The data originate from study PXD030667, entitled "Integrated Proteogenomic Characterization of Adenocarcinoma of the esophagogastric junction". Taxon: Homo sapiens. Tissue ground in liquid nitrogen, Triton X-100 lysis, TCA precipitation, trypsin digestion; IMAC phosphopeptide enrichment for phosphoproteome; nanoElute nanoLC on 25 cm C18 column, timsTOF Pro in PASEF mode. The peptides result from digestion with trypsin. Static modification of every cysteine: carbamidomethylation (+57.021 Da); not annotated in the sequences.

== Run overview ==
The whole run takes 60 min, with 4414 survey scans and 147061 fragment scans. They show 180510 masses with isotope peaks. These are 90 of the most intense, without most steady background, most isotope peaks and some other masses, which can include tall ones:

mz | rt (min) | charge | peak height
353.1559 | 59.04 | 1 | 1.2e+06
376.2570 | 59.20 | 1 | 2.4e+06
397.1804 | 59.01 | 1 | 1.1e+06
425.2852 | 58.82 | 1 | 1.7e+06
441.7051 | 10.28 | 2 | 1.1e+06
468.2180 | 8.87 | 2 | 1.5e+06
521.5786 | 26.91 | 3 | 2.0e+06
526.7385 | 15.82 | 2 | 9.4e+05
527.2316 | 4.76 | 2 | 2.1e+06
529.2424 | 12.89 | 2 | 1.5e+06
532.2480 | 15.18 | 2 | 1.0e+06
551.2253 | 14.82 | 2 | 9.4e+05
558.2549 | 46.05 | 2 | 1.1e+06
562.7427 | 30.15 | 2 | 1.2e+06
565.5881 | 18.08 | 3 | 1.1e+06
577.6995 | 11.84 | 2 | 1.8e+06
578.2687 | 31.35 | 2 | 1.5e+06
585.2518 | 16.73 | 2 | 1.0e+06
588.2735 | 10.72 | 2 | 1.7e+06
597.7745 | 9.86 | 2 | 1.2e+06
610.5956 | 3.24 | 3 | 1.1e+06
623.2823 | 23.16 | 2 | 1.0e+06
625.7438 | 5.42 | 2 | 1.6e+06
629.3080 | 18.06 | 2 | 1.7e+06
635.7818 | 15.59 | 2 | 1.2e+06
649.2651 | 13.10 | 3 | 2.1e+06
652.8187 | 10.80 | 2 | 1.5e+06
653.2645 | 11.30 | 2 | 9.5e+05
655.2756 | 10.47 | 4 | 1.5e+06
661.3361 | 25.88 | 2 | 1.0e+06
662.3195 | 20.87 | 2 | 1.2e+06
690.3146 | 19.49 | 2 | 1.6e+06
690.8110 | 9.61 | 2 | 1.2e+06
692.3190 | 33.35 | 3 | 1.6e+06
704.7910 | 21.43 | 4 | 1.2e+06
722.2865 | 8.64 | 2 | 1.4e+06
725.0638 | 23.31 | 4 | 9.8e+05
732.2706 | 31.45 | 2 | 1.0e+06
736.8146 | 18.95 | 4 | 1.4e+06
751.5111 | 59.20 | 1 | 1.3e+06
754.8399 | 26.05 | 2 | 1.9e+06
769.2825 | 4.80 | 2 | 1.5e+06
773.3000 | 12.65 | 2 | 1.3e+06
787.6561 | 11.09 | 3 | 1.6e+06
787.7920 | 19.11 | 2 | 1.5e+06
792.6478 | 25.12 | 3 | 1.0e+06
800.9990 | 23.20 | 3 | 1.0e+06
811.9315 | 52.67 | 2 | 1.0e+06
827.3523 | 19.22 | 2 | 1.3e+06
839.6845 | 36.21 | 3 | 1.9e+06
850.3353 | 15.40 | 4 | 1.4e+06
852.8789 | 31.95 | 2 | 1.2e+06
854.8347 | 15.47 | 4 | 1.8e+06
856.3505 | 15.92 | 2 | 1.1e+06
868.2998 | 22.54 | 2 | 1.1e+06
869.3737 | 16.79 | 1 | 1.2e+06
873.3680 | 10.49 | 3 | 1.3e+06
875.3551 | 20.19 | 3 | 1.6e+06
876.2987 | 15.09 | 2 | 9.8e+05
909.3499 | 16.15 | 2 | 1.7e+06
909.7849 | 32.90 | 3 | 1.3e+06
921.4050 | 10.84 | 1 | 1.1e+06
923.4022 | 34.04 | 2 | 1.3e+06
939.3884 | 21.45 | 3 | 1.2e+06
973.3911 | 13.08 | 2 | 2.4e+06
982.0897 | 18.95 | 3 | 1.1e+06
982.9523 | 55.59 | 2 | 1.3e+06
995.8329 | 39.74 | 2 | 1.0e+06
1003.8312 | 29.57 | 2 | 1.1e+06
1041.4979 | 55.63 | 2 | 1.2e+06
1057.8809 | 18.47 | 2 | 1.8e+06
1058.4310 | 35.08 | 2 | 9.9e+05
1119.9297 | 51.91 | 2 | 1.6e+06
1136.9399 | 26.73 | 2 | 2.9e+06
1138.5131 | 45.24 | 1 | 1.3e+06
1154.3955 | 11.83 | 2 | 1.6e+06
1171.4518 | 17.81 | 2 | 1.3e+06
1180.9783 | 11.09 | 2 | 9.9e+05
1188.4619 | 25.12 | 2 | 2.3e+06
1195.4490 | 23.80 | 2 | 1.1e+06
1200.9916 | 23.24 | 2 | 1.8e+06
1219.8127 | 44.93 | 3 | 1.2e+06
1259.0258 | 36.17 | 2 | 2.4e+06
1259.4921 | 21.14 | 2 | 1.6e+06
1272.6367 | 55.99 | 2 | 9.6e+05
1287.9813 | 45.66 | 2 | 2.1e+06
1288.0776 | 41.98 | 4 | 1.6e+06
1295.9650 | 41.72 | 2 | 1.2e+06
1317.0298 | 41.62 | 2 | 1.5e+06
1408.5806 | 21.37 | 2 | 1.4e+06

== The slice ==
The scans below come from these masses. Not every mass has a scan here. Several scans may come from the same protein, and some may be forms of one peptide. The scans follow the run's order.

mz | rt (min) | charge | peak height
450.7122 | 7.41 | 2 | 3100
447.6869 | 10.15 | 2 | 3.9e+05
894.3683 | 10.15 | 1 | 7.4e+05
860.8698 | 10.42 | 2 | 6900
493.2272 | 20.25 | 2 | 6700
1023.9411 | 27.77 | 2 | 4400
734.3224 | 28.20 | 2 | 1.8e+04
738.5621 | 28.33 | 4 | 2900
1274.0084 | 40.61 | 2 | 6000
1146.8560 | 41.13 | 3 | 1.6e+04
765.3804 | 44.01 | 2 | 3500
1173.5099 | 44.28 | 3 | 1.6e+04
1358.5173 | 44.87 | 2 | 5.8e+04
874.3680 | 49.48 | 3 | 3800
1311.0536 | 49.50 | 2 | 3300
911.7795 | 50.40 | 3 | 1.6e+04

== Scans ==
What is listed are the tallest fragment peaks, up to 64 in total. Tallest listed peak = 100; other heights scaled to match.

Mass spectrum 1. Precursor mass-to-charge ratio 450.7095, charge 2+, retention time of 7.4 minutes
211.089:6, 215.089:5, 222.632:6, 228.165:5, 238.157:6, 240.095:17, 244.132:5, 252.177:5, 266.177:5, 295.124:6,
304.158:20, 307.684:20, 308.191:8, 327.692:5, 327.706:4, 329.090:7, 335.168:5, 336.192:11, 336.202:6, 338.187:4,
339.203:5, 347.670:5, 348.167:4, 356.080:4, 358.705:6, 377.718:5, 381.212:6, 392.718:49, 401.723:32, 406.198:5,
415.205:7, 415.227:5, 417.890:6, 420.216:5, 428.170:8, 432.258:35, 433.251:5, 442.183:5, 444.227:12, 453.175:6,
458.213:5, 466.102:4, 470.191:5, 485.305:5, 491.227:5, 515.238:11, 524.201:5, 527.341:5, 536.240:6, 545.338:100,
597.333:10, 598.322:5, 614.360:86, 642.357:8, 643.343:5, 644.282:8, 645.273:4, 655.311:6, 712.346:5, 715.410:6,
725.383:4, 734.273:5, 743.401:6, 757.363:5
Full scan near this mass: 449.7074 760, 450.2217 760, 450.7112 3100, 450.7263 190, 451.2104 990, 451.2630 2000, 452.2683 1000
Top candidate: STS[+79.9663]LKER
Estimated confidence: 98%
Assigned peaks:
211.089:6 <unknown>, 215.089:5 <unknown>, 222.632:6 <unknown>, 228.165:5 <unknown>, 238.157:6 <unknown>, 240.095:17 <unknown>, 244.132:5 <unknown>, 252.177:5 <unknown>, 266.177:5 <unknown>, 295.124:6 <unknown>,
304.158:20 <y2>, 307.684:20 <y5-H3PO4++>, 308.191:8 <unknown>, 327.692:5 <unknown>, 327.706:4 <unknown>, 329.090:7 <unknown>, 335.168:5 <unknown>, 336.192:11 <unknown>, 336.202:6 <unknown>, 338.187:4 <unknown>,
339.203:5 <unknown>, 347.670:5 <y5-H2O++>, 348.167:4 <unknown>, 356.080:4 <b3>, 358.705:6 <unknown>, 377.718:5 <unknown>, 381.212:6 <unknown>, 392.718:49 <unknown>, 401.723:32 <precursor-H3PO4++>, 406.198:5 <unknown>,
415.205:7 <unknown>, 415.227:5 <y3-NH3>, 417.890:6 <unknown>, 420.216:5 <unknown>, 428.170:8 <unknown>, 432.258:35 <y3>, 433.251:5 <unknown>, 442.183:5 <unknown>, 444.227:12 <unknown>, 453.175:6 <unknown>,
458.213:5 <unknown>, 466.102:4 <unknown>, 470.191:5 <unknown>, 485.305:5 <unknown>, 491.227:5 <unknown>, 515.238:11 <unknown>, 524.201:5 <unknown>, 527.341:5 <unknown>, 536.240:6 <unknown>, 545.338:100 <y4>,
597.333:10 <unknown>, 598.322:5 <unknown>, 614.360:86 <y5-H3PO4>, 642.357:8 <unknown>, 643.343:5 <unknown>, 644.282:8 <unknown>, 645.273:4 <unknown>, 655.311:6 <unknown>, 712.346:5 <y5>, 715.410:6 <y6-H3PO4>,
725.383:4 <unknown>, 734.273:5 <unknown>, 743.401:6 <unknown>, 757.363:5 <unknown>

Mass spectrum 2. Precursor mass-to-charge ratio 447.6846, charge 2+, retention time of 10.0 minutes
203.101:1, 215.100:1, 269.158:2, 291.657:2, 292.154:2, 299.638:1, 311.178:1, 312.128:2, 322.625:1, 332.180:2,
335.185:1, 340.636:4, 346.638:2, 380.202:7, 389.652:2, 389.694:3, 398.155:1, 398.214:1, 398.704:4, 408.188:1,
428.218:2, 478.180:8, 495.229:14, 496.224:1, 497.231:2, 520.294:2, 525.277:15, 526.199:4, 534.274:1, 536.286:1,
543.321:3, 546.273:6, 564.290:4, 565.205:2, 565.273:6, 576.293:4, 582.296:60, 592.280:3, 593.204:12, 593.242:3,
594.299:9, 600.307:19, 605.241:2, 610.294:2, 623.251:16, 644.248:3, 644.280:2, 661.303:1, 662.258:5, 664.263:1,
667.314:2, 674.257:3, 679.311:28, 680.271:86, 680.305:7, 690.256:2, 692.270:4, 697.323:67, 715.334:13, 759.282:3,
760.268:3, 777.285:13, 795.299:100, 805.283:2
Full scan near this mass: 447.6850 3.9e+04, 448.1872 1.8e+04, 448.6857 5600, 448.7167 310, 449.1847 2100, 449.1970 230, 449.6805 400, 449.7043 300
Top candidate: VDGPRS[+79.9663]PS
Estimated confidence: 99%
Assigned peaks:
203.101:1 <y2>, 215.100:1 <b2>, 269.158:2 <unknown>, 291.657:2 <y6-H3PO4++>, 292.154:2 <unknown>, 299.638:1 <unknown>, 311.178:1 <internal-GPR>, 312.128:2 <y5++>, 322.625:1 <unknown>, 332.180:2 <unknown>,
335.185:1 <unknown>, 340.636:4 <y6++>, 346.638:2 <b6++>, 380.202:7 <unknown>, 389.652:2 <unknown>, 389.694:3 <unknown>, 398.155:1 <y7++>, 398.214:1 <unknown>, 398.704:4 <precursor-H3PO4++>, 408.188:1 <unknown>,
428.218:2 <y4-H3PO4>, 478.180:8 <internal-GPRS[+79.9663]>, 495.229:14 <unknown>, 496.224:1 <unknown>, 497.231:2 <unknown>, 520.294:2 <unknown>, 525.277:15 <b5>, 526.199:4 <y4>, 534.274:1 <unknown>, 536.286:1 <unknown>,
543.321:3 <unknown>, 546.273:6 <unknown>, 564.290:4 <unknown>, 565.205:2 <unknown>, 565.273:6 <unknown>, 576.293:4 <unknown>, 582.296:60 <y6-H3PO4>, 592.280:3 <unknown>, 593.204:12 <unknown>, 593.242:3 <unknown>,
594.299:9 <b6-H3PO4>, 600.307:19 <unknown>, 605.241:2 <y5-H2O>, 610.294:2 <unknown>, 623.251:16 <y5>, 644.248:3 <unknown>, 644.280:2 <unknown>, 661.303:1 <unknown>, 662.258:5 <y6-H2O>, 664.263:1 <unknown>,
667.314:2 <unknown>, 674.257:3 <b6-H2O>, 679.311:28 <unknown>, 680.271:86 <y6>, 680.305:7 <unknown>, 690.256:2 <unknown>, 692.270:4 <b6>, 697.323:67 <y7-H3PO4>, 715.334:13 <unknown>, 759.282:3 <unknown>,
760.268:3 <unknown>, 777.285:13 <y7-H2O>, 795.299:100 <y7>, 805.283:2 <unknown>

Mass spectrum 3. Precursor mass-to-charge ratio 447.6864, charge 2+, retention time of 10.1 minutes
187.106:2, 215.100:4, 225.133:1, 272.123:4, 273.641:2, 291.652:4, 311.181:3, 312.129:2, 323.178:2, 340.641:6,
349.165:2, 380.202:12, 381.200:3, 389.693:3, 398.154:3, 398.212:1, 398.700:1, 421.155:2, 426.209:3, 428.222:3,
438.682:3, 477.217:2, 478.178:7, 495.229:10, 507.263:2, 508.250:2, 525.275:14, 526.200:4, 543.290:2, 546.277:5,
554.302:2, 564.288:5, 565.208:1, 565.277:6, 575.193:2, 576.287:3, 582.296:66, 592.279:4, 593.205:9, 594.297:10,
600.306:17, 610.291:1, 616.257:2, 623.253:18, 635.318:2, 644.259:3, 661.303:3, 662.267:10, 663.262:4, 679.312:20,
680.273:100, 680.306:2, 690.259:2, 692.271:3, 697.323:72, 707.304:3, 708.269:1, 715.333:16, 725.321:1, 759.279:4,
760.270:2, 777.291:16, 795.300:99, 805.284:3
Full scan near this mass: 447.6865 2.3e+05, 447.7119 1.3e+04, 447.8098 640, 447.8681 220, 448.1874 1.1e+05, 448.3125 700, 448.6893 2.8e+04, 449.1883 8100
Same precursor as scan 2 and at about the same time. Shared peaks include scan 2's b6, y4, y5, y5++, y6, y6++, y7 and y7++.
Top candidate: VDGPRS[+79.9663]PS
Estimated confidence: 98%
Assigned peaks:
187.106:2 <a2>, 215.100:4 <b2>, 225.133:1 <unknown>, 272.123:4 <b3>, 273.641:2 <unknown>, 291.652:4 <y6-H3PO4++>, 311.181:3 <internal-GPR>, 312.129:2 <y5++>, 323.178:2 <unknown>, 340.641:6 <y6++>,
349.165:2 <y7-H3PO4++>, 380.202:12 <unknown>, 381.200:3 <unknown>, 389.693:3 <unknown>, 398.154:3 <y7++>, 398.212:1 <unknown>, 398.700:1 <precursor-H3PO4++>, 421.155:2 <internal-PRS[+79.9663]>, 426.209:3 <internal-DGPR>, 428.222:3 <y4-H3PO4>,
438.682:3 <precursor-H2O++>, 477.217:2 <unknown>, 478.178:7 <internal-GPRS[+79.9663]>, 495.229:10 <unknown>, 507.263:2 <b5-H2O>, 508.250:2 <b5-NH3>, 525.275:14 <b5>, 526.200:4 <y4>, 543.290:2 <unknown>, 546.277:5 <unknown>,
554.302:2 <unknown>, 564.288:5 <unknown>, 565.208:1 <unknown>, 565.277:6 <unknown>, 575.193:2 <unknown>, 576.287:3 <unknown>, 582.296:66 <y6-H3PO4>, 592.279:4 <unknown>, 593.205:9 <unknown>, 594.297:10 <b6-H3PO4>,
600.306:17 <unknown>, 610.291:1 <unknown>, 616.257:2 <unknown>, 623.253:18 <y5>, 635.318:2 <unknown>, 644.259:3 <unknown>, 661.303:3 <unknown>, 662.267:10 <y6-H2O>, 663.262:4 <unknown>, 679.312:20 <unknown>,
680.273:100 <y6>, 680.306:2 <unknown>, 690.259:2 <unknown>, 692.271:3 <b6>, 697.323:72 <y7-H3PO4>, 707.304:3 <unknown>, 708.269:1 <unknown>, 715.333:16 <unknown>, 725.321:1 <unknown>, 759.279:4 <unknown>,
760.270:2 <unknown>, 777.291:16 <y7-H2O>, 795.300:99 <y7>, 805.284:3 <unknown>

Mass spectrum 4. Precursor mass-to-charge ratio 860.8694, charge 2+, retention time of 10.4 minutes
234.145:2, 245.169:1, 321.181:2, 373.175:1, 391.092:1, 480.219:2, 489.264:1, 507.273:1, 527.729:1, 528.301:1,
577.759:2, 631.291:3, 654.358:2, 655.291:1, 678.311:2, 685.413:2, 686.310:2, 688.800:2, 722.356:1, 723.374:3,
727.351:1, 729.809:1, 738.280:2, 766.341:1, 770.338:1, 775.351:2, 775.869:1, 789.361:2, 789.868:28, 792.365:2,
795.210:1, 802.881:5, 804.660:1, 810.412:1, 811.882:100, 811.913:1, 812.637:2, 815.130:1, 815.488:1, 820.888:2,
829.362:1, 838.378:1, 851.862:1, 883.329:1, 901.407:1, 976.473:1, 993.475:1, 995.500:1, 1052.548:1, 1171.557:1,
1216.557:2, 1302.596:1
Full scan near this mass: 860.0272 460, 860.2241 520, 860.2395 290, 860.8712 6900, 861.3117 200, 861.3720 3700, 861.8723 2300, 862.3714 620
Top candidate: TSRDTS[+79.9663]PSSGSAVSSSK
Estimated confidence: 50%
Also possible: TSRDT[+79.9663]SPSSGSAVSSSK [15%]; T[+79.9663]SRDTSPSSGSAVSSSK [15%]; TS[+79.9663]RDTSPSSGSAVSSSK [10%]
The peaks do not settle the modification site.
Assigned peaks under the best match:
234.145:2 <y2>, 245.169:1 <unknown>, 321.181:2 <y3>, 373.175:1 <unknown>, 391.092:1 <unknown>, 480.219:2 <unknown>, 489.264:1 <y5-H2O>, 507.273:1 <y5>, 527.729:1 <unknown>, 528.301:1 <unknown>,
577.759:2 <unknown>, 631.291:3 <unknown>, 654.358:2 <unknown>, 655.291:1 <unknown>, 678.311:2 <unknown>, 685.413:2 <unknown>, 686.310:2 <unknown>, 688.800:2 <unknown>, 722.356:1 <y8>, 723.374:3 <unknown>,
727.351:1 <b7-H3PO4>, 729.809:1 <unknown>, 738.280:2 <unknown>, 766.341:1 <unknown>, 770.338:1 <unknown>, 775.351:2 <unknown>, 775.869:1 <unknown>, 789.361:2 <unknown>, 789.868:28 <unknown>, 792.365:2 <y9-NH3>,
795.210:1 <unknown>, 802.881:5 <unknown>, 804.660:1 <unknown>, 810.412:1 <unknown>, 811.882:100 <precursor-H3PO4++>, 811.913:1 <unknown>, 812.637:2 <unknown>, 815.130:1 <unknown>, 815.488:1 <unknown>, 820.888:2 <unknown>,
829.362:1 <unknown>, 838.378:1 <unknown>, 851.862:1 <precursor-H2O++>, 883.329:1 <unknown>, 901.407:1 <b9-H3PO4>, 976.473:1 <y11-NH3>, 993.475:1 <y11>, 995.500:1 <unknown>, 1052.548:1 <unknown>, 1171.557:1 <unknown>,
1216.557:2 <unknown>, 1302.596:1 <b14-H3PO4>

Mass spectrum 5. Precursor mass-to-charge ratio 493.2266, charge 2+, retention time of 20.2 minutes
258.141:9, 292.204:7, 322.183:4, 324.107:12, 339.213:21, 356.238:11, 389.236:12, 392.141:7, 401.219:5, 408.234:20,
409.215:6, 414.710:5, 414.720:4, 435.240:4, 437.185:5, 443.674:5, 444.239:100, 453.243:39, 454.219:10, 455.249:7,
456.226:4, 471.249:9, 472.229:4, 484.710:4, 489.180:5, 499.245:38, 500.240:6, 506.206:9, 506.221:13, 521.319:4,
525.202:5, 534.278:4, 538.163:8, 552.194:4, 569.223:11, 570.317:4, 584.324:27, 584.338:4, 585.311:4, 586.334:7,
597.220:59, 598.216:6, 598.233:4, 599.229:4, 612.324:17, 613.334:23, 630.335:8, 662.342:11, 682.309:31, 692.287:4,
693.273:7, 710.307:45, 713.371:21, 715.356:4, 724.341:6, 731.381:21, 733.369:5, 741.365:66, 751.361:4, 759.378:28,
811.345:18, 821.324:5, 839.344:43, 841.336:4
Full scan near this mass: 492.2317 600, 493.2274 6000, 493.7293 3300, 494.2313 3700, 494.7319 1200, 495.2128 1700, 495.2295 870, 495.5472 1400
Top candidate: RS[+79.9663]LCLEK
Estimated confidence: 98%
Assigned peaks:
258.141:9 <y2-H2O>, 292.204:7 <unknown>, 322.183:4 <unknown>, 324.107:12 <b2>, 339.213:21 <b3-H3PO4>, 356.238:11 <unknown>, 389.236:12 <y3>, 392.141:7 <unknown>, 401.219:5 <unknown>, 408.234:20 <unknown>,
409.215:6 <unknown>, 414.710:5 <unknown>, 414.720:4 <unknown>, 435.240:4 <unknown>, 437.185:5 <b3>, 443.674:5 <unknown>, 444.239:100 <precursor-H3PO4++>, 453.243:39 <unknown>, 454.219:10 <unknown>, 455.249:7 <unknown>,
456.226:4 <unknown>, 471.249:9 <unknown>, 472.229:4 <unknown>, 484.710:4 <precursor-NH3++>, 489.180:5 <unknown>, 499.245:38 <b4-H3PO4>, 500.240:6 <unknown>, 506.206:9 <unknown>, 506.221:13 <unknown>, 521.319:4 <unknown>,
525.202:5 <unknown>, 534.278:4 <unknown>, 538.163:8 <unknown>, 552.194:4 <unknown>, 569.223:11 <a4>, 570.317:4 <unknown>, 584.324:27 <unknown>, 584.338:4 <unknown>, 585.311:4 <unknown>, 586.334:7 <unknown>,
597.220:59 <b4>, 598.216:6 <unknown>, 598.233:4 <unknown>, 599.229:4 <unknown>, 612.324:17 <b5-H3PO4>, 613.334:23 <unknown>, 630.335:8 <unknown>, 662.342:11 <y5>, 682.309:31 <a5>, 692.287:4 <b5-H2O>,
693.273:7 <b5-NH3>, 710.307:45 <b5>, 713.371:21 <unknown>, 715.356:4 <unknown>, 724.341:6 <unknown>, 731.381:21 <y6-H3PO4>, 733.369:5 <unknown>, 741.365:66 <b6-H3PO4>, 751.361:4 <unknown>, 759.378:28 <unknown>,
811.345:18 <y6-H2O>, 821.324:5 <b6-H2O>, 839.344:43 <b6>, 841.336:4 <unknown>

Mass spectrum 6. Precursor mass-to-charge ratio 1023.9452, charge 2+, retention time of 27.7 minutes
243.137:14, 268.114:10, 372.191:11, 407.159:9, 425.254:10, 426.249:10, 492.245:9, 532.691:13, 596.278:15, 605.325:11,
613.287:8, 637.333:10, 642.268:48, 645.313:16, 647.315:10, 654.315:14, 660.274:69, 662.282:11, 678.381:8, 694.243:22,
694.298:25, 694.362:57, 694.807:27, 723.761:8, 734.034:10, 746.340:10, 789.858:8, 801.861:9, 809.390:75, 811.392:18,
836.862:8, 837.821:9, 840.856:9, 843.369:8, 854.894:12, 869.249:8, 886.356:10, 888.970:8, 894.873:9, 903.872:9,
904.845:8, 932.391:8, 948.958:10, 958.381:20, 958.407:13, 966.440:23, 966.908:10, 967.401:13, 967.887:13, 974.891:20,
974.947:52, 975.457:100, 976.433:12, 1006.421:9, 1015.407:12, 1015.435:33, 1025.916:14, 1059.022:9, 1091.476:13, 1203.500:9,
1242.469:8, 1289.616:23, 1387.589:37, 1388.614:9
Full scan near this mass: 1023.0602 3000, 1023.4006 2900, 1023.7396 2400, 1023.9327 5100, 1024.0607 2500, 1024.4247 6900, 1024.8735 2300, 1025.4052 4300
Top candidate: unidentified

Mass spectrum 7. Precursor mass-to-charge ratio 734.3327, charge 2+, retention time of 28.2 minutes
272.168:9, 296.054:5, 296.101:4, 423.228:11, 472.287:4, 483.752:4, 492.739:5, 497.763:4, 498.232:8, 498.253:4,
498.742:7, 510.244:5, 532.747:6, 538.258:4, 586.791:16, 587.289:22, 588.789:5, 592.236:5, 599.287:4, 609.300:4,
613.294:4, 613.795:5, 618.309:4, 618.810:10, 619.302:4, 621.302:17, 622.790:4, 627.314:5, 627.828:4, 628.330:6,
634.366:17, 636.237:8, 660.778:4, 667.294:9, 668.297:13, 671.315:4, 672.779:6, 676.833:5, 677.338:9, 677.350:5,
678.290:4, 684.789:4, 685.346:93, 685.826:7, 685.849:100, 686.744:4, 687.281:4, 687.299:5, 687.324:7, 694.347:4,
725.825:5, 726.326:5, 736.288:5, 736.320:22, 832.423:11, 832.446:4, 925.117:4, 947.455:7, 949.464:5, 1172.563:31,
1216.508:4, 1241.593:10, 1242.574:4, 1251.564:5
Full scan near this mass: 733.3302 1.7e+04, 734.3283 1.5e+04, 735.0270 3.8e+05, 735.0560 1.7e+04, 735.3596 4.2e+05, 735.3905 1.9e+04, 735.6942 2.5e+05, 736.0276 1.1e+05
Top candidate: KS[+79.9663]PGADVTCSLPR
Estimated confidence: 99%
Assigned peaks:
272.168:9 <y2>, 296.054:5 <unknown>, 296.101:4 <b2>, 423.228:11 <b5-H3PO4>, 472.287:4 <y4>, 483.752:4 <unknown>, 492.739:5 <unknown>, 497.763:4 <unknown>, 498.232:8 <unknown>, 498.253:4 <unknown>,
498.742:7 <unknown>, 510.244:5 <unknown>, 532.747:6 <unknown>, 538.258:4 <y10++>, 586.791:16 <y11++>, 587.289:22 <y11++ iso1>, 588.789:5 <unknown>, 592.236:5 <unknown>, 599.287:4 <unknown>, 609.300:4 <unknown>,
613.294:4 <unknown>, 613.795:5 <unknown>, 618.309:4 <unknown>, 618.810:10 <unknown>, 619.302:4 <unknown>, 621.302:17 <y12-H3PO4++>, 622.790:4 <unknown>, 627.314:5 <unknown>, 627.828:4 <unknown>, 628.330:6 <unknown>,
634.366:17 <unknown>, 636.237:8 <b6>, 660.778:4 <unknown>, 667.294:9 <unknown>, 668.297:13 <unknown>, 671.315:4 <unknown>, 672.779:6 <unknown>, 676.833:5 <unknown>, 677.338:9 <unknown>, 677.350:5 <unknown>,
678.290:4 <unknown>, 684.789:4 <unknown>, 685.346:93 <precursor-H3PO4++>, 685.826:7 <unknown>, 685.849:100 <precursor-H3PO4++ iso1>, 686.744:4 <unknown>, 687.281:4 <unknown>, 687.299:5 <unknown>, 687.324:7 <unknown>, 694.347:4 <unknown>,
725.825:5 <precursor-NH3++>, 726.326:5 <precursor-NH3++ iso1>, 736.288:5 <unknown>, 736.320:22 <unknown>, 832.423:11 <y7>, 832.446:4 <unknown>, 925.117:4 <unknown>, 947.455:7 <y8>, 949.464:5 <unknown>, 1172.563:31 <y11>,
1216.508:4 <unknown>, 1241.593:10 <y12-H3PO4>, 1242.574:4 <unknown>, 1251.564:5 <unknown>

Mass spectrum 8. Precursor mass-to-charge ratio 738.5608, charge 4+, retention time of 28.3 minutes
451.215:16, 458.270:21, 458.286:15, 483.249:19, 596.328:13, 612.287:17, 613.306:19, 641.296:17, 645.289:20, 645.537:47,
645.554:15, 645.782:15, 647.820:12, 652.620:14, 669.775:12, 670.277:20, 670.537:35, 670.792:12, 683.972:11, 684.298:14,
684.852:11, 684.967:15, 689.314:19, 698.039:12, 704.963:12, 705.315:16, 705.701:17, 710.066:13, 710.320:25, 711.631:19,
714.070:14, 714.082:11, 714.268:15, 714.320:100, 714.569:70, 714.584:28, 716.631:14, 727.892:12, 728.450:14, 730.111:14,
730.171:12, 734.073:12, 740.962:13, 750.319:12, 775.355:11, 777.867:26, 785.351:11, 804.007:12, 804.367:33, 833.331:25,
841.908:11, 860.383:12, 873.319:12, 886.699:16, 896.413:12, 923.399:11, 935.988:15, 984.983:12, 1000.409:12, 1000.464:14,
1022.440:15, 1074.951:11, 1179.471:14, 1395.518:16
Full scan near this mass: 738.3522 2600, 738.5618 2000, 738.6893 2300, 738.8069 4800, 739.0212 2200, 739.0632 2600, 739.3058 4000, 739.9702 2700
Top candidate: FQHEVYPPCKPDCDSSLS[+79.9663]EHPVSR
Estimated confidence: 40%
Also possible: FQHEVYPPCKPDCDS[+79.9663]SLSEHPVSR [25%]; FQHEVYPPCKPDCDSS[+79.9663]LSEHPVSR [20%]
The peaks do not settle the modification site.
Assigned peaks under the best match:
451.215:16 <b7++>, 458.270:21 <y4>, 458.286:15 <unknown>, 483.249:19 <unknown>, 596.328:13 <unknown>, 612.287:17 <unknown>, 613.306:19 <a5>, 641.296:17 <b5>, 645.289:20 <unknown>, 645.537:47 <unknown>,
645.554:15 <unknown>, 645.782:15 <unknown>, 647.820:12 <unknown>, 652.620:14 <unknown>, 669.775:12 <unknown>, 670.277:20 <unknown>, 670.537:35 <unknown>, 670.792:12 <unknown>, 683.972:11 <unknown>, 684.298:14 <unknown>,
684.852:11 <unknown>, 684.967:15 <unknown>, 689.314:19 <unknown>, 698.039:12 <unknown>, 704.963:12 <unknown>, 705.315:16 <unknown>, 705.701:17 <unknown>, 710.066:13 <unknown>, 710.320:25 <unknown>, 711.631:19 <unknown>,
714.070:14 <precursor-H3PO4++++>, 714.082:11 <unknown>, 714.268:15 <unknown>, 714.320:100 <unknown>, 714.569:70 <unknown>, 714.584:28 <unknown>, 716.631:14 <y18+++>, 727.892:12 <unknown>, 728.450:14 <unknown>, 730.111:14 <unknown>,
730.171:12 <unknown>, 734.073:12 <precursor-H2O++++>, 740.962:13 <unknown>, 750.319:12 <unknown>, 775.355:11 <unknown>, 777.867:26 <unknown>, 785.351:11 <unknown>, 804.007:12 <y20+++>, 804.367:33 <b6>, 833.331:25 <y14++>,
841.908:11 <unknown>, 860.383:12 <unknown>, 873.319:12 <unknown>, 886.699:16 <unknown>, 896.413:12 <unknown>, 923.399:11 <unknown>, 935.988:15 <unknown>, 984.983:12 <unknown>, 1000.409:12 <unknown>, 1000.464:14 <unknown>,
1022.440:15 <b17-NH3++>, 1074.951:11 <unknown>, 1179.471:14 <unknown>, 1395.518:16 <unknown>

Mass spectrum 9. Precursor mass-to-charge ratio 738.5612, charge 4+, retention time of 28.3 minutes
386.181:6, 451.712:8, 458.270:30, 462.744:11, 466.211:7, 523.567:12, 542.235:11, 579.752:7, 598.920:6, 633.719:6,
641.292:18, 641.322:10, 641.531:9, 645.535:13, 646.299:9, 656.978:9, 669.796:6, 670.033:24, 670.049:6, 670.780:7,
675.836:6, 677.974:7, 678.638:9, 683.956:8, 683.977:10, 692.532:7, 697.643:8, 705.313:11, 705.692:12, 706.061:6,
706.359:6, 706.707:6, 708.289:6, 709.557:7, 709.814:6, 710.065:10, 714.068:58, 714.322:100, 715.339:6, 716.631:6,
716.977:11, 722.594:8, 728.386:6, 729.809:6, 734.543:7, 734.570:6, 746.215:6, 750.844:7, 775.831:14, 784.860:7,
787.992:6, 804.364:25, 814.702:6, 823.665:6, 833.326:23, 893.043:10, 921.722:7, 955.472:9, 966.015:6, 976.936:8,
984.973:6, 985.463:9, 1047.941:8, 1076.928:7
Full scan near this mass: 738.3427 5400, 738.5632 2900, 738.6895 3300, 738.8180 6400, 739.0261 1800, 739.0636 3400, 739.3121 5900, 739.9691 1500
Top candidate: FQHEVYPPCKPDCDS[+79.9663]SLSEHPVSR
Estimated confidence: 35%
Also possible: FQHEVYPPCKPDCDSS[+79.9663]LSEHPVSR [35%]; FQHEVYPPCKPDCDSSLS[+79.9663]EHPVSR [15%]
The peaks do not settle the modification site.
Assigned peaks under the best match:
386.181:6 <internal-PCK>, 451.712:8 <unknown>, 458.270:30 <y4>, 462.744:11 <y8++>, 466.211:7 <unknown>, 523.567:12 <unknown>, 542.235:11 <b4>, 579.752:7 <b9++>, 598.920:6 <unknown>, 633.719:6 <unknown>,
641.292:18 <unknown>, 641.322:10 <unknown>, 641.531:9 <unknown>, 645.535:13 <unknown>, 646.299:9 <unknown>, 656.978:9 <unknown>, 669.796:6 <unknown>, 670.033:24 <unknown>, 670.049:6 <unknown>, 670.780:7 <unknown>,
675.836:6 <unknown>, 677.974:7 <unknown>, 678.638:9 <unknown>, 683.956:8 <unknown>, 683.977:10 <unknown>, 692.532:7 <unknown>, 697.643:8 <unknown>, 705.313:11 <unknown>, 705.692:12 <unknown>, 706.061:6 <unknown>,
706.359:6 <y6-H2O>, 706.707:6 <unknown>, 708.289:6 <unknown>, 709.557:7 <unknown>, 709.814:6 <unknown>, 710.065:10 <unknown>, 714.068:58 <precursor-H3PO4++++>, 714.322:100 <precursor-H3PO4++++ iso1>, 715.339:6 <unknown>, 716.631:6 <y18+++>,
716.977:11 <unknown>, 722.594:8 <unknown>, 728.386:6 <unknown>, 729.809:6 <unknown>, 734.543:7 <unknown>, 734.570:6 <unknown>, 746.215:6 <unknown>, 750.844:7 <unknown>, 775.831:14 <unknown>, 784.860:7 <unknown>,
787.992:6 <unknown>, 804.364:25 <b6>, 814.702:6 <unknown>, 823.665:6 <unknown>, 833.326:23 <y14++>, 893.043:10 <unknown>, 921.722:7 <unknown>, 955.472:9 <unknown>, 966.015:6 <unknown>, 976.936:8 <y17-H3PO4++>,
984.973:6 <unknown>, 985.463:9 <unknown>, 1047.941:8 <unknown>, 1076.928:7 <unknown>

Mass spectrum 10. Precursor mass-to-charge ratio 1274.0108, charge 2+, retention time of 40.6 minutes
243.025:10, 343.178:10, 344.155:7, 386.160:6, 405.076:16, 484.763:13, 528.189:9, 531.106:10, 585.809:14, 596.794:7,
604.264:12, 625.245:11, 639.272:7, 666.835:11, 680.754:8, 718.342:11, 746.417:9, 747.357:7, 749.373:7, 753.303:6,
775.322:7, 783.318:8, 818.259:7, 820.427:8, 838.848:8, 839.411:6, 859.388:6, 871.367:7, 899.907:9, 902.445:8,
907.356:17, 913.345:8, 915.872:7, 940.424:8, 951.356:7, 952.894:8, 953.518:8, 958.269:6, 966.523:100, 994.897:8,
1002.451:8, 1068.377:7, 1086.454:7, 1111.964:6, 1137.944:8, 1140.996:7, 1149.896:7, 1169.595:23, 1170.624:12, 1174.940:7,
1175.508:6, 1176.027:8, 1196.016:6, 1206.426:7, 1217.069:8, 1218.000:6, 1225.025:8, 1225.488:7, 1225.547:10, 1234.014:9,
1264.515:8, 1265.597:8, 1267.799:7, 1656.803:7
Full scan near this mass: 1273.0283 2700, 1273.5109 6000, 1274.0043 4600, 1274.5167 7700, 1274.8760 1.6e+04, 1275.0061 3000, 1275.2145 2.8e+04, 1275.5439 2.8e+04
Top candidate: not identified

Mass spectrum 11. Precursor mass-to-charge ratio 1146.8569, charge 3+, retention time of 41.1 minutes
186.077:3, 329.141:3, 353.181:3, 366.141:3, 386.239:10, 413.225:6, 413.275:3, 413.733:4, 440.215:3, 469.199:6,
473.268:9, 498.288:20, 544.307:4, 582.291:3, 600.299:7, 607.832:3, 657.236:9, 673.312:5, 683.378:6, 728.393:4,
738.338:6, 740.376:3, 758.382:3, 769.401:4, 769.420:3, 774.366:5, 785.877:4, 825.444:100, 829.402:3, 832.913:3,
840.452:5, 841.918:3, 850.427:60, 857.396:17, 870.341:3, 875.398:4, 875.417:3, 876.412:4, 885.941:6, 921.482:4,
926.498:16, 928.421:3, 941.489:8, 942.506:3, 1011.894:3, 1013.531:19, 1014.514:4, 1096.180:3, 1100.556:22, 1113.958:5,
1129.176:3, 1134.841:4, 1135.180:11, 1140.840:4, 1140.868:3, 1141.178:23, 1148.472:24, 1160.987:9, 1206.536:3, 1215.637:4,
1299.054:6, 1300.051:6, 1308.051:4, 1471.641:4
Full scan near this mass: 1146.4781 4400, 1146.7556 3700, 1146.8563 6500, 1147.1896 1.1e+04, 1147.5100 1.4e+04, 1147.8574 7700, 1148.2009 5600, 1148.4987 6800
Top candidate: VGIVEPSSATSGDS[+79.9663]DDAAPSGSGTLSSTPPSASPAAK
Estimated confidence: 55%
Also possible: VGIVEPSSATS[+79.9663]GDSDDAAPSGSGTLSSTPPSASPAAK [30%]
The peaks do not settle the modification site.
Assigned peaks under the best match:
186.077:3 <unknown>, 329.141:3 <unknown>, 353.181:3 <internal-PPSA>, 366.141:3 <unknown>, 386.239:10 <y4>, 413.225:6 <y9++>, 413.275:3 <unknown>, 413.733:4 <unknown>, 440.215:3 <internal-PPSAS>, 469.199:6 <unknown>,
473.268:9 <y5>, 498.288:20 <b5>, 544.307:4 <y6>, 582.291:3 <unknown>, 600.299:7 <unknown>, 607.832:3 <unknown>, 657.236:9 <unknown>, 673.312:5 <unknown>, 683.378:6 <unknown>, 728.393:4 <y8>,
738.338:6 <unknown>, 740.376:3 <unknown>, 758.382:3 <y17++>, 769.401:4 <b8>, 769.420:3 <unknown>, 774.366:5 <unknown>, 785.877:4 <unknown>, 825.444:100 <y9>, 829.402:3 <unknown>, 832.913:3 <unknown>,
840.452:5 <b9>, 841.918:3 <y19-NH3++>, 850.427:60 <y19++>, 857.396:17 <unknown>, 870.341:3 <unknown>, 875.398:4 <unknown>, 875.417:3 <unknown>, 876.412:4 <unknown>, 885.941:6 <y20++>, 921.482:4 <unknown>,
926.498:16 <y10>, 928.421:3 <unknown>, 941.489:8 <b10>, 942.506:3 <unknown>, 1011.894:3 <unknown>, 1013.531:19 <y11>, 1014.514:4 <unknown>, 1096.180:3 <unknown>, 1100.556:22 <y12>, 1113.958:5 <unknown>,
1129.176:3 <unknown>, 1134.841:4 <unknown>, 1135.180:11 <unknown>, 1140.840:4 <precursor-H2O+++>, 1140.868:3 <unknown>, 1141.178:23 <precursor-NH3+++>, 1148.472:24 <unknown>, 1160.987:9 <unknown>, 1206.536:3 <unknown>, 1215.637:4 <unknown>,
1299.054:6 <unknown>, 1300.051:6 <y28++>, 1308.051:4 <unknown>, 1471.641:4 <unknown>

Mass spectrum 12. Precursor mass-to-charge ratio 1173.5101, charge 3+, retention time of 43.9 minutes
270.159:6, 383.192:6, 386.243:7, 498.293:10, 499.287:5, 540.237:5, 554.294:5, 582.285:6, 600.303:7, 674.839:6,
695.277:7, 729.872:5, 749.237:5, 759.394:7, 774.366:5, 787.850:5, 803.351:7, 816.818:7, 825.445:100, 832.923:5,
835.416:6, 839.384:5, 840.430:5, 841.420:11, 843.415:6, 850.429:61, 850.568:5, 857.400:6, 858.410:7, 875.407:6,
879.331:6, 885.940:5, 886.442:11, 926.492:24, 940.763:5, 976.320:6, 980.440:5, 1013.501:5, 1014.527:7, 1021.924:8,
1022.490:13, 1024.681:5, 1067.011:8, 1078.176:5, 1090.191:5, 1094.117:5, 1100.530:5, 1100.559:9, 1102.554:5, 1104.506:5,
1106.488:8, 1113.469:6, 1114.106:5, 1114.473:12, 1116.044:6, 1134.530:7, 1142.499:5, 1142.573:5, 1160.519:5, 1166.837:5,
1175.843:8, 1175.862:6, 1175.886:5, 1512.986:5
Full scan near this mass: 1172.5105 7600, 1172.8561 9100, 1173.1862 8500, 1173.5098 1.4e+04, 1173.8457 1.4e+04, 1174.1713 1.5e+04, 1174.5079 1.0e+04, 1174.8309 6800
Top candidate: VGIVEPSSATS[+79.9663]GDS[+79.9663]DDAAPSGSGTLSSTPPSASPAAK
Estimated confidence: 15%
Also possible: VGIVEPS[+79.9663]SATS[+79.9663]GDSDDAAPSGSGTLSSTPPSASPAAK [10%]; VGIVEPS[+79.9663]S[+79.9663]ATSGDSDDAAPSGSGTLSSTPPSASPAAK [10%]; VGIVEPSS[+79.9663]ATS[+79.9663]GDSDDAAPSGSGTLSSTPPSASPAAK [10%]
The peaks do not settle the modification site.
Assigned peaks under the best match:
270.159:6 <unknown>, 383.192:6 <internal-STPP>, 386.243:7 <y4>, 498.293:10 <b5>, 499.287:5 <unknown>, 540.237:5 <unknown>, 554.294:5 <unknown>, 582.285:6 <unknown>, 600.303:7 <unknown>, 674.839:6 <unknown>,
695.277:7 <unknown>, 729.872:5 <y16++>, 749.237:5 <unknown>, 759.394:7 <unknown>, 774.366:5 <unknown>, 787.850:5 <unknown>, 803.351:7 <unknown>, 816.818:7 <unknown>, 825.445:100 <y9>, 832.923:5 <unknown>,
835.416:6 <unknown>, 839.384:5 <unknown>, 840.430:5 <unknown>, 841.420:11 <y19-H2O++>, 843.415:6 <unknown>, 850.429:61 <y19++>, 850.568:5 <unknown>, 857.400:6 <unknown>, 858.410:7 <unknown>, 875.407:6 <unknown>,
879.331:6 <unknown>, 885.940:5 <y20++>, 886.442:11 <y20++ iso1>, 926.492:24 <y10>, 940.763:5 <unknown>, 976.320:6 <unknown>, 980.440:5 <unknown>, 1013.501:5 <unknown>, 1014.527:7 <unknown>, 1021.924:8 <unknown>,
1022.490:13 <unknown>, 1024.681:5 <unknown>, 1067.011:8 <unknown>, 1078.176:5 <unknown>, 1090.191:5 <unknown>, 1094.117:5 <unknown>, 1100.530:5 <unknown>, 1100.559:9 <y12>, 1102.554:5 <unknown>, 1104.506:5 <unknown>,
1106.488:8 <unknown>, 1113.469:6 <unknown>, 1114.106:5 <unknown>, 1114.473:12 <unknown>, 1116.044:6 <unknown>, 1134.530:7 <unknown>, 1142.499:5 <unknown>, 1142.573:5 <unknown>, 1160.519:5 <unknown>, 1166.837:5 <unknown>,
1175.843:8 <unknown>, 1175.862:6 <unknown>, 1175.886:5 <unknown>, 1512.986:5 <unknown>

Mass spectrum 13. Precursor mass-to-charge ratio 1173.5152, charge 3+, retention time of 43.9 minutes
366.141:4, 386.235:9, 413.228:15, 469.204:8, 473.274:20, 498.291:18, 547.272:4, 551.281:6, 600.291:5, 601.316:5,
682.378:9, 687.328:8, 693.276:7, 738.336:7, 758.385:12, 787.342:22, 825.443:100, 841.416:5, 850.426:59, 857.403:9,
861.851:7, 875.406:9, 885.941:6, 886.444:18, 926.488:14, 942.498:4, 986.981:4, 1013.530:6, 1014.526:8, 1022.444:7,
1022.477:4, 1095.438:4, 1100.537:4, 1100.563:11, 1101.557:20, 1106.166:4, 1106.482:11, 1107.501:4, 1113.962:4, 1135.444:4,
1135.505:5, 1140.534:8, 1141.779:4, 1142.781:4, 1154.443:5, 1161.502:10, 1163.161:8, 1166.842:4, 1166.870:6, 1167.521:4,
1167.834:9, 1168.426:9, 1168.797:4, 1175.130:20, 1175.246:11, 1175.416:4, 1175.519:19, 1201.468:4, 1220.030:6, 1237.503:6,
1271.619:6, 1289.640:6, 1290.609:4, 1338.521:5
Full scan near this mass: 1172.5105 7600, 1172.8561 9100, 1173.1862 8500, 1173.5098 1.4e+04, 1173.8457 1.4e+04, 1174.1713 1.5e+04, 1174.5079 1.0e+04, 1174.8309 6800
Top candidate: VGIVEPSSATS[+79.9663]GDS[+79.9663]DDAAPSGSGTLSSTPPSASPAAK
Estimated confidence: 15%
Also possible: VGIVEPSS[+79.9663]ATS[+79.9663]GDSDDAAPSGSGTLSSTPPSASPAAK [15%]; VGIVEPSS[+79.9663]ATSGDS[+79.9663]DDAAPSGSGTLSSTPPSASPAAK [15%]; VGIVEPSSAT[+79.9663]SGDS[+79.9663]DDAAPSGSGTLSSTPPSASPAAK [5%]
The peaks do not settle the modification site.
Assigned peaks under the best match:
366.141:4 <unknown>, 386.235:9 <y4>, 413.228:15 <y9++>, 469.204:8 <unknown>, 473.274:20 <y5>, 498.291:18 <b5>, 547.272:4 <unknown>, 551.281:6 <unknown>, 600.291:5 <unknown>, 601.316:5 <unknown>,
682.378:9 <b7>, 687.328:8 <unknown>, 693.276:7 <unknown>, 738.336:7 <unknown>, 758.385:12 <y17++>, 787.342:22 <unknown>, 825.443:100 <y9>, 841.416:5 <y19-H2O++>, 850.426:59 <y19++>, 857.403:9 <unknown>,
861.851:7 <unknown>, 875.406:9 <unknown>, 885.941:6 <y20++>, 886.444:18 <unknown>, 926.488:14 <y10>, 942.498:4 <unknown>, 986.981:4 <unknown>, 1013.530:6 <y11>, 1014.526:8 <unknown>, 1022.444:7 <unknown>,
1022.477:4 <unknown>, 1095.438:4 <unknown>, 1100.537:4 <unknown>, 1100.563:11 <y12>, 1101.557:20 <unknown>, 1106.166:4 <unknown>, 1106.482:11 <unknown>, 1107.501:4 <unknown>, 1113.962:4 <unknown>, 1135.444:4 <unknown>,
1135.505:5 <unknown>, 1140.534:8 <unknown>, 1141.779:4 <unknown>, 1142.781:4 <unknown>, 1154.443:5 <unknown>, 1161.502:10 <unknown>, 1163.161:8 <unknown>, 1166.842:4 <unknown>, 1166.870:6 <unknown>, 1167.521:4 <precursor-H2O+++>,
1167.834:9 <precursor-NH3+++>, 1168.426:9 <unknown>, 1168.797:4 <unknown>, 1175.130:20 <unknown>, 1175.246:11 <unknown>, 1175.416:4 <unknown>, 1175.519:19 <unknown>, 1201.468:4 <unknown>, 1220.030:6 <unknown>, 1237.503:6 <unknown>,
1271.619:6 <unknown>, 1289.640:6 <unknown>, 1290.609:4 <unknown>, 1338.521:5 <unknown>

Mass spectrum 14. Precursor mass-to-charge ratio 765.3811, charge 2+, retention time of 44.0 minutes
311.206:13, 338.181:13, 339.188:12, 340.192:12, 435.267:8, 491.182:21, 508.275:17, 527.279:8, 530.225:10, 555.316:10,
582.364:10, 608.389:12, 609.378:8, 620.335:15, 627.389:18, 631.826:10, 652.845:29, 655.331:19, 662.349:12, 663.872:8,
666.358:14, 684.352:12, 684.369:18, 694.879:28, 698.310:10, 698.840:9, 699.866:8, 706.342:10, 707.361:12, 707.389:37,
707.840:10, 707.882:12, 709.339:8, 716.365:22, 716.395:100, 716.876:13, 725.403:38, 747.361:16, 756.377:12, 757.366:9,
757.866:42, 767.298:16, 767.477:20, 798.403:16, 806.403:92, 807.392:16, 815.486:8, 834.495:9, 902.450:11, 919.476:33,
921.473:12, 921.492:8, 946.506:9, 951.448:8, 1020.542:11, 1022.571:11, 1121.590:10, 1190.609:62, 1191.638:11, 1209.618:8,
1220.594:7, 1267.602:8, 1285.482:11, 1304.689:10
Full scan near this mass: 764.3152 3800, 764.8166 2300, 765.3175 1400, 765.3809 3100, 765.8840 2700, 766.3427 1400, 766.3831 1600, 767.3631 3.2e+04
Top candidate: KLS[+79.9663]TTLPEIEYR
Estimated confidence: 95%
Assigned peaks:
311.206:13 <b3-H3PO4>, 338.181:13 <y2>, 339.188:12 <unknown>, 340.192:12 <unknown>, 435.267:8 <unknown>, 491.182:21 <unknown>, 508.275:17 <unknown>, 527.279:8 <unknown>, 530.225:10 <unknown>, 555.316:10 <unknown>,
582.364:10 <unknown>, 608.389:12 <unknown>, 609.378:8 <unknown>, 620.335:15 <unknown>, 627.389:18 <unknown>, 631.826:10 <unknown>, 652.845:29 <unknown>, 655.331:19 <unknown>, 662.349:12 <unknown>, 663.872:8 <unknown>,
666.358:14 <unknown>, 684.352:12 <unknown>, 684.369:18 <unknown>, 694.879:28 <unknown>, 698.310:10 <unknown>, 698.840:9 <unknown>, 699.866:8 <unknown>, 706.342:10 <b6-H2O>, 707.361:12 <unknown>, 707.389:37 <unknown>,
707.840:10 <unknown>, 707.882:12 <unknown>, 709.339:8 <y5>, 716.365:22 <unknown>, 716.395:100 <precursor-H3PO4++>, 716.876:13 <unknown>, 725.403:38 <unknown>, 747.361:16 <unknown>, 756.377:12 <precursor-H2O++>, 757.366:9 <unknown>,
757.866:42 <unknown>, 767.298:16 <unknown>, 767.477:20 <unknown>, 798.403:16 <unknown>, 806.403:92 <y6>, 807.392:16 <unknown>, 815.486:8 <unknown>, 834.495:9 <unknown>, 902.450:11 <y7-NH3>, 919.476:33 <y7>,
921.473:12 <unknown>, 921.492:8 <unknown>, 946.506:9 <unknown>, 951.448:8 <unknown>, 1020.542:11 <y8>, 1022.571:11 <unknown>, 1121.590:10 <y9>, 1190.609:62 <y10-H3PO4>, 1191.638:11 <unknown>, 1209.618:8 <unknown>,
1220.594:7 <unknown>, 1267.602:8 <unknown>, 1285.482:11 <unknown>, 1304.689:10 <unknown>

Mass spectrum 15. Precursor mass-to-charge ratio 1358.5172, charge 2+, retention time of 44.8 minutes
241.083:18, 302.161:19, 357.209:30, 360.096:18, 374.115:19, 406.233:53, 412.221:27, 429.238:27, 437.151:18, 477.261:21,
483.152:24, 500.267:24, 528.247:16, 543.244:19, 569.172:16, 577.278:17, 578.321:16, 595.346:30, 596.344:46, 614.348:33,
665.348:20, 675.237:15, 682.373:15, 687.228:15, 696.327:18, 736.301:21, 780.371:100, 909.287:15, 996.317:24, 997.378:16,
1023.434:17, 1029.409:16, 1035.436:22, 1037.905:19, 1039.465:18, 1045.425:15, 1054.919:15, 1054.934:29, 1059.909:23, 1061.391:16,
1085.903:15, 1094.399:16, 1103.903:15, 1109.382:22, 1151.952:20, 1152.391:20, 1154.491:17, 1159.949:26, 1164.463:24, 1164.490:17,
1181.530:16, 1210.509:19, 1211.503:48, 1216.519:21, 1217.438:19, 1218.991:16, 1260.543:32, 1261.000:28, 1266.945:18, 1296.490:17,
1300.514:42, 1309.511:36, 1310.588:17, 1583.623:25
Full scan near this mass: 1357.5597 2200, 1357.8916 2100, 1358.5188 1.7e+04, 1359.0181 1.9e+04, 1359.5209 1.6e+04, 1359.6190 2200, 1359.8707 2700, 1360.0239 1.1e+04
Top candidate: ALDISLS[+79.9663]S[+79.9663]GEEDEGDEEDSTAGTTK
Estimated confidence: 70%
Also possible: ALDIS[+79.9663]LSS[+79.9663]GEEDEGDEEDSTAGTTK [15%]; ALDIS[+79.9663]LS[+79.9663]SGEEDEGDEEDSTAGTTK [10%]
The peaks do not settle the modification site.
Assigned peaks under the best match:
241.083:18 <unknown>, 302.161:19 <unknown>, 357.209:30 <unknown>, 360.096:18 <unknown>, 374.115:19 <unknown>, 406.233:53 <y4>, 412.221:27 <unknown>, 429.238:27 <internal-LDIS>, 437.151:18 <unknown>, 477.261:21 <y5>,
483.152:24 <unknown>, 500.267:24 <b5>, 528.247:16 <unknown>, 543.244:19 <unknown>, 569.172:16 <unknown>, 577.278:17 <unknown>, 578.321:16 <y6>, 595.346:30 <b6-H2O>, 596.344:46 <unknown>, 614.348:33 <unknown>,
665.348:20 <y7>, 675.237:15 <unknown>, 682.373:15 <b7-H3PO4>, 687.228:15 <unknown>, 696.327:18 <unknown>, 736.301:21 <unknown>, 780.371:100 <y8>, 909.287:15 <unknown>, 996.317:24 <unknown>, 997.378:16 <unknown>,
1023.434:17 <unknown>, 1029.409:16 <unknown>, 1035.436:22 <b10-H3PO4>, 1037.905:19 <unknown>, 1039.465:18 <unknown>, 1045.425:15 <unknown>, 1054.919:15 <unknown>, 1054.934:29 <unknown>, 1059.909:23 <y20-H3PO4++>, 1061.391:16 <unknown>,
1085.903:15 <unknown>, 1094.399:16 <unknown>, 1103.903:15 <unknown>, 1109.382:22 <unknown>, 1151.952:20 <unknown>, 1152.391:20 <y21++>, 1154.491:17 <unknown>, 1159.949:26 <y22-H3PO4++>, 1164.463:24 <unknown>, 1164.490:17 <b11-H3PO4>,
1181.530:16 <unknown>, 1210.509:19 <y12>, 1211.503:48 <unknown>, 1216.519:21 <unknown>, 1217.438:19 <unknown>, 1218.991:16 <unknown>, 1260.543:32 <unknown>, 1261.000:28 <unknown>, 1266.945:18 <unknown>, 1296.490:17 <unknown>,
1300.514:42 <unknown>, 1309.511:36 <precursor-H3PO4++>, 1310.588:17 <unknown>, 1583.623:25 <y15>

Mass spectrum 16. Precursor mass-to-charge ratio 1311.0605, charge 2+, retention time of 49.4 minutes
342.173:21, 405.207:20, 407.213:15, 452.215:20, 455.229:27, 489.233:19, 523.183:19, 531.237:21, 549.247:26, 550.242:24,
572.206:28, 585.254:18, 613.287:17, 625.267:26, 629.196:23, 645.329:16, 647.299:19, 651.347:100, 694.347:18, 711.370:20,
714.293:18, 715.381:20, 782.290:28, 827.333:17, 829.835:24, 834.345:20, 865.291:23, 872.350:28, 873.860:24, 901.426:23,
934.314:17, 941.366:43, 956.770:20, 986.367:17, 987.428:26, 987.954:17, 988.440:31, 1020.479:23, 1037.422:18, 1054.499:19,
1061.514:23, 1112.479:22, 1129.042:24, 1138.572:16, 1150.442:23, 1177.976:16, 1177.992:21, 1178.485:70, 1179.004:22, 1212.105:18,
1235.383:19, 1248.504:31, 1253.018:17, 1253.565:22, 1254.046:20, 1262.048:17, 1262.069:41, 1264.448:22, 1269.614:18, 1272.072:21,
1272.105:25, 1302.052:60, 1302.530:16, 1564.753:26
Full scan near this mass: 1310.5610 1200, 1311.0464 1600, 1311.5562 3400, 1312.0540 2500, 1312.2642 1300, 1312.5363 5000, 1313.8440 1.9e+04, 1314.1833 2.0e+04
Top candidate: EHPGQPEDS[+79.9663]PEAEASTLDVFTER
Estimated confidence: 90%
Assigned peaks:
342.173:21 <unknown>, 405.207:20 <y3>, 407.213:15 <unknown>, 452.215:20 <unknown>, 455.229:27 <unknown>, 489.233:19 <unknown>, 523.183:19 <unknown>, 531.237:21 <b5-H2O>, 549.247:26 <b5>, 550.242:24 <unknown>,
572.206:28 <unknown>, 585.254:18 <internal-PEAEAS>, 613.287:17 <unknown>, 625.267:26 <unknown>, 629.196:23 <unknown>, 645.329:16 <unknown>, 647.299:19 <unknown>, 651.347:100 <y5>, 694.347:18 <unknown>, 711.370:20 <unknown>,
714.293:18 <unknown>, 715.381:20 <unknown>, 782.290:28 <unknown>, 827.333:17 <unknown>, 829.835:24 <unknown>, 834.345:20 <unknown>, 865.291:23 <unknown>, 872.350:28 <b8-H2O>, 873.860:24 <unknown>, 901.426:23 <unknown>,
934.314:17 <unknown>, 941.366:43 <unknown>, 956.770:20 <unknown>, 986.367:17 <unknown>, 987.428:26 <unknown>, 987.954:17 <y18-H3PO4++>, 988.440:31 <unknown>, 1020.479:23 <unknown>, 1037.422:18 <unknown>, 1054.499:19 <unknown>,
1061.514:23 <unknown>, 1112.479:22 <unknown>, 1129.042:24 <unknown>, 1138.572:16 <y10>, 1150.442:23 <unknown>, 1177.976:16 <unknown>, 1177.992:21 <y21++>, 1178.485:70 <unknown>, 1179.004:22 <unknown>, 1212.105:18 <unknown>,
1235.383:19 <unknown>, 1248.504:31 <unknown>, 1253.018:17 <unknown>, 1253.565:22 <unknown>, 1254.046:20 <unknown>, 1262.048:17 <unknown>, 1262.069:41 <precursor-H3PO4++>, 1264.448:22 <unknown>, 1269.614:18 <unknown>, 1272.072:21 <unknown>,
1272.105:25 <unknown>, 1302.052:60 <precursor-H2O++>, 1302.530:16 <precursor-NH3++>, 1564.753:26 <y14>

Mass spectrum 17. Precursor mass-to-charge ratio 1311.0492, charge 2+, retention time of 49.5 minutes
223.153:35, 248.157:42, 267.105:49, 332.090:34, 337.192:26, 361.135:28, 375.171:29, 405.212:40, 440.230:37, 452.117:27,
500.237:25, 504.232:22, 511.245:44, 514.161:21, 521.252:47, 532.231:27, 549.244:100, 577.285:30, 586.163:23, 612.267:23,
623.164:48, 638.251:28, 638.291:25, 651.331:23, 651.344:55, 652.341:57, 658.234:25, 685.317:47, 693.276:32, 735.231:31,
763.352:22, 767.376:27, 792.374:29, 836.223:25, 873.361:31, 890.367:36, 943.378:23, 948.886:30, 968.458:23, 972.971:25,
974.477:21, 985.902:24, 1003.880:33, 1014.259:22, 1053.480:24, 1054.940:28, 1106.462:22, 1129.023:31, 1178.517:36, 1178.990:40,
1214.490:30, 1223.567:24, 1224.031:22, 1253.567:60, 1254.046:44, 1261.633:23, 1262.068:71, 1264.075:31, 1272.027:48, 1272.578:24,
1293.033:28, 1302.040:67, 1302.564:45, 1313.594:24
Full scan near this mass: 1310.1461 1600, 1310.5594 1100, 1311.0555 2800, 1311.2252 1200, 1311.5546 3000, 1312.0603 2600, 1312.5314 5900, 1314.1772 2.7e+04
Top candidate: EHPGQPEDSPEAEAS[+79.9663]TLDVFTER
Estimated confidence: 30%
Also possible: EHPGQPEDS[+79.9663]PEAEASTLDVFTER [15%]; EHPGQPEDSPEAEAST[+79.9663]LDVFTER [10%]
The peaks do not settle the modification site.
Assigned peaks under the best match:
223.153:35 <unknown>, 248.157:42 <unknown>, 267.105:49 <b2>, 332.090:34 <unknown>, 337.192:26 <unknown>, 361.135:28 <unknown>, 375.171:29 <unknown>, 405.212:40 <y3>, 440.230:37 <unknown>, 452.117:27 <unknown>,
500.237:25 <unknown>, 504.232:22 <unknown>, 511.245:44 <unknown>, 514.161:21 <unknown>, 521.252:47 <a5>, 532.231:27 <unknown>, 549.244:100 <b5>, 577.285:30 <unknown>, 586.163:23 <unknown>, 612.267:23 <unknown>,
623.164:48 <unknown>, 638.251:28 <unknown>, 638.291:25 <unknown>, 651.331:23 <unknown>, 651.344:55 <y5>, 652.341:57 <unknown>, 658.234:25 <unknown>, 685.317:47 <unknown>, 693.276:32 <b13-H2O++>, 735.231:31 <unknown>,
763.352:22 <unknown>, 767.376:27 <unknown>, 792.374:29 <unknown>, 836.223:25 <unknown>, 873.361:31 <unknown>, 890.367:36 <b8>, 943.378:23 <unknown>, 948.886:30 <unknown>, 968.458:23 <unknown>, 972.971:25 <unknown>,
974.477:21 <unknown>, 985.902:24 <b18++>, 1003.880:33 <unknown>, 1014.259:22 <unknown>, 1053.480:24 <unknown>, 1054.940:28 <unknown>, 1106.462:22 <unknown>, 1129.023:31 <y21-H3PO4++>, 1178.517:36 <unknown>, 1178.990:40 <unknown>,
1214.490:30 <unknown>, 1223.567:24 <unknown>, 1224.031:22 <unknown>, 1253.567:60 <unknown>, 1254.046:44 <unknown>, 1261.633:23 <unknown>, 1262.068:71 <precursor-H3PO4++>, 1264.075:31 <unknown>, 1272.027:48 <unknown>, 1272.578:24 <unknown>,
1293.033:28 <unknown>, 1302.040:67 <precursor-H2O++>, 1302.564:45 <precursor-NH3++>, 1313.594:24 <unknown>

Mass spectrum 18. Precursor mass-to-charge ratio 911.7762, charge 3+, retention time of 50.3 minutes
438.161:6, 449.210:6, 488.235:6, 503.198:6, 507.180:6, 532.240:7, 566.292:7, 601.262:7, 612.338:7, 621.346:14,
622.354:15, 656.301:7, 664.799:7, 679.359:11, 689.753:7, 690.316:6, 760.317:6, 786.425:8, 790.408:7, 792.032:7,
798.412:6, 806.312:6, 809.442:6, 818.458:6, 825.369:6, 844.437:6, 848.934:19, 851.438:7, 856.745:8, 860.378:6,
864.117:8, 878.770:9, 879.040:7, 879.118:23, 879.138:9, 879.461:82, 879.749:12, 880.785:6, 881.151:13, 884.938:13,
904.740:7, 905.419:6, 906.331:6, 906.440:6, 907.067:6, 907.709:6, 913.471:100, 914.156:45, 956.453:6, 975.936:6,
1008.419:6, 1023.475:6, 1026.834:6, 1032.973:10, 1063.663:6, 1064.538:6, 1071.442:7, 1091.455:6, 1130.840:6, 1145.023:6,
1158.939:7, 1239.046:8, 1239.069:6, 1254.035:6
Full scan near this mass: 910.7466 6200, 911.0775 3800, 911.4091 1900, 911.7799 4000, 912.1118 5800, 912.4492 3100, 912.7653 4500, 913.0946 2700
Top candidate: LEEATAARAVAFAAASRGECTET[+79.9663]LR picked at isotope +2
Estimated confidence: 15%
Also possible: LEEATAARAVAFAAASRGECT[+79.9663]ETLR picked at isotope +2 [10%]; LEEATAARAVAFAAAS[+79.9663]RGECTETLR picked at isotope +2 [10%]
The peaks do not settle the modification site.
Assigned peaks under the best match:
438.161:6 <unknown>, 449.210:6 <unknown>, 488.235:6 <unknown>, 503.198:6 <unknown>, 507.180:6 <unknown>, 532.240:7 <unknown>, 566.292:7 <unknown>, 601.262:7 <y9++>, 612.338:7 <unknown>, 621.346:14 <unknown>,
622.354:15 <unknown>, 656.301:7 <unknown>, 664.799:7 <unknown>, 679.359:11 <unknown>, 689.753:7 <unknown>, 690.316:6 <unknown>, 760.317:6 <unknown>, 786.425:8 <unknown>, 790.408:7 <unknown>, 792.032:7 <unknown>,
798.412:6 <unknown>, 806.312:6 <unknown>, 809.442:6 <unknown>, 818.458:6 <unknown>, 825.369:6 <unknown>, 844.437:6 <unknown>, 848.934:19 <unknown>, 851.438:7 <unknown>, 856.745:8 <unknown>, 860.378:6 <y15++>,
864.117:8 <unknown>, 878.770:9 <unknown>, 879.040:7 <unknown>, 879.118:23 <unknown>, 879.138:9 <unknown>, 879.461:82 <unknown>, 879.749:12 <unknown>, 880.785:6 <unknown>, 881.151:13 <unknown>, 884.938:13 <unknown>,
904.740:7 <unknown>, 905.419:6 <precursor-NH3+++>, 906.331:6 <unknown>, 906.440:6 <unknown>, 907.067:6 <unknown>, 907.709:6 <unknown>, 913.471:100 <b9>, 914.156:45 <unknown>, 956.453:6 <unknown>, 975.936:6 <unknown>,
1008.419:6 <unknown>, 1023.475:6 <y18++>, 1026.834:6 <unknown>, 1032.973:10 <unknown>, 1063.663:6 <unknown>, 1064.538:6 <unknown>, 1071.442:7 <unknown>, 1091.455:6 <unknown>, 1130.840:6 <unknown>, 1145.023:6 <y21++>,
1158.939:7 <unknown>, 1239.046:8 <unknown>, 1239.069:6 <unknown>, 1254.035:6 <unknown>

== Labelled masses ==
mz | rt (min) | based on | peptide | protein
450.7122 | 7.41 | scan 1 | STS[+79.9663]LKER | PACS2
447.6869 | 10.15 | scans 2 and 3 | VDGPRS[+79.9663]PS | SRSF1
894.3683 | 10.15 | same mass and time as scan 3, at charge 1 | VDGPRS[+79.9663]PS | SRSF1
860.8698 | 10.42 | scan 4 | TSRDTS[+79.9663]PSSGSAVSSSK (site uncertain) | PPHLN1
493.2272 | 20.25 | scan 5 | RS[+79.9663]LCLEK | FYN
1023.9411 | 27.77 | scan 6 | unassigned | -
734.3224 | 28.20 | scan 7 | KS[+79.9663]PGADVTCSLPR | ATG2B
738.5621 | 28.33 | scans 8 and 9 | FQHEVYPPCKPDCDSSLS[+79.9663]EHPVSR (site uncertain) | ATG2B
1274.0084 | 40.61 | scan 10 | unassigned | -
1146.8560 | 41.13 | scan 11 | VGIVEPSSATSGDS[+79.9663]DDAAPSGSGTLSSTPPSASPAAK (site uncertain) | PACS2
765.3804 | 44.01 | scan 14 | KLS[+79.9663]TTLPEIEYR | MACO1
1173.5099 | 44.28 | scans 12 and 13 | VGIVEPSSATS[+79.9663]GDS[+79.9663]DDAAPSGSGTLSSTPPSASPAAK (only a guess) | PACS2, if the peptide is right
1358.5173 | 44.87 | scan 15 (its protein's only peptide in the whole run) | ALDISLS[+79.9663]S[+79.9663]GEEDEGDEEDSTAGTTK (site uncertain) | FTSJ3 (rests on one peptide)
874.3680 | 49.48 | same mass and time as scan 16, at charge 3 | EHPGQPEDS[+79.9663]PEAEASTLDVFTER | PACS2
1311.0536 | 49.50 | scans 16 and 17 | EHPGQPEDS[+79.9663]PEAEASTLDVFTER | PACS2
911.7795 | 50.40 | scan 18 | LEEATAARAVAFAAASRGECTET[+79.9663]LR picked at isotope +2 (only a guess) | MACO1, if the peptide is right

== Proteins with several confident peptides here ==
- Scans 1, 11 and 16: 3 peptides of Phosphofurin acidic cluster sorting protein 2 (PACS2, Q86VP3). These scans cover residues 382-404, 435-441 and 681-717 of its 889 residues. Scans 12, 13 and 17 may belong here too.
- Scans 7, 8 and 9: 2 peptides of Autophagy-related protein 2 homolog B (ATG2B, Q96BY7). These scans cover residues 1617-1640 and 1742-1754 of its 2078 residues.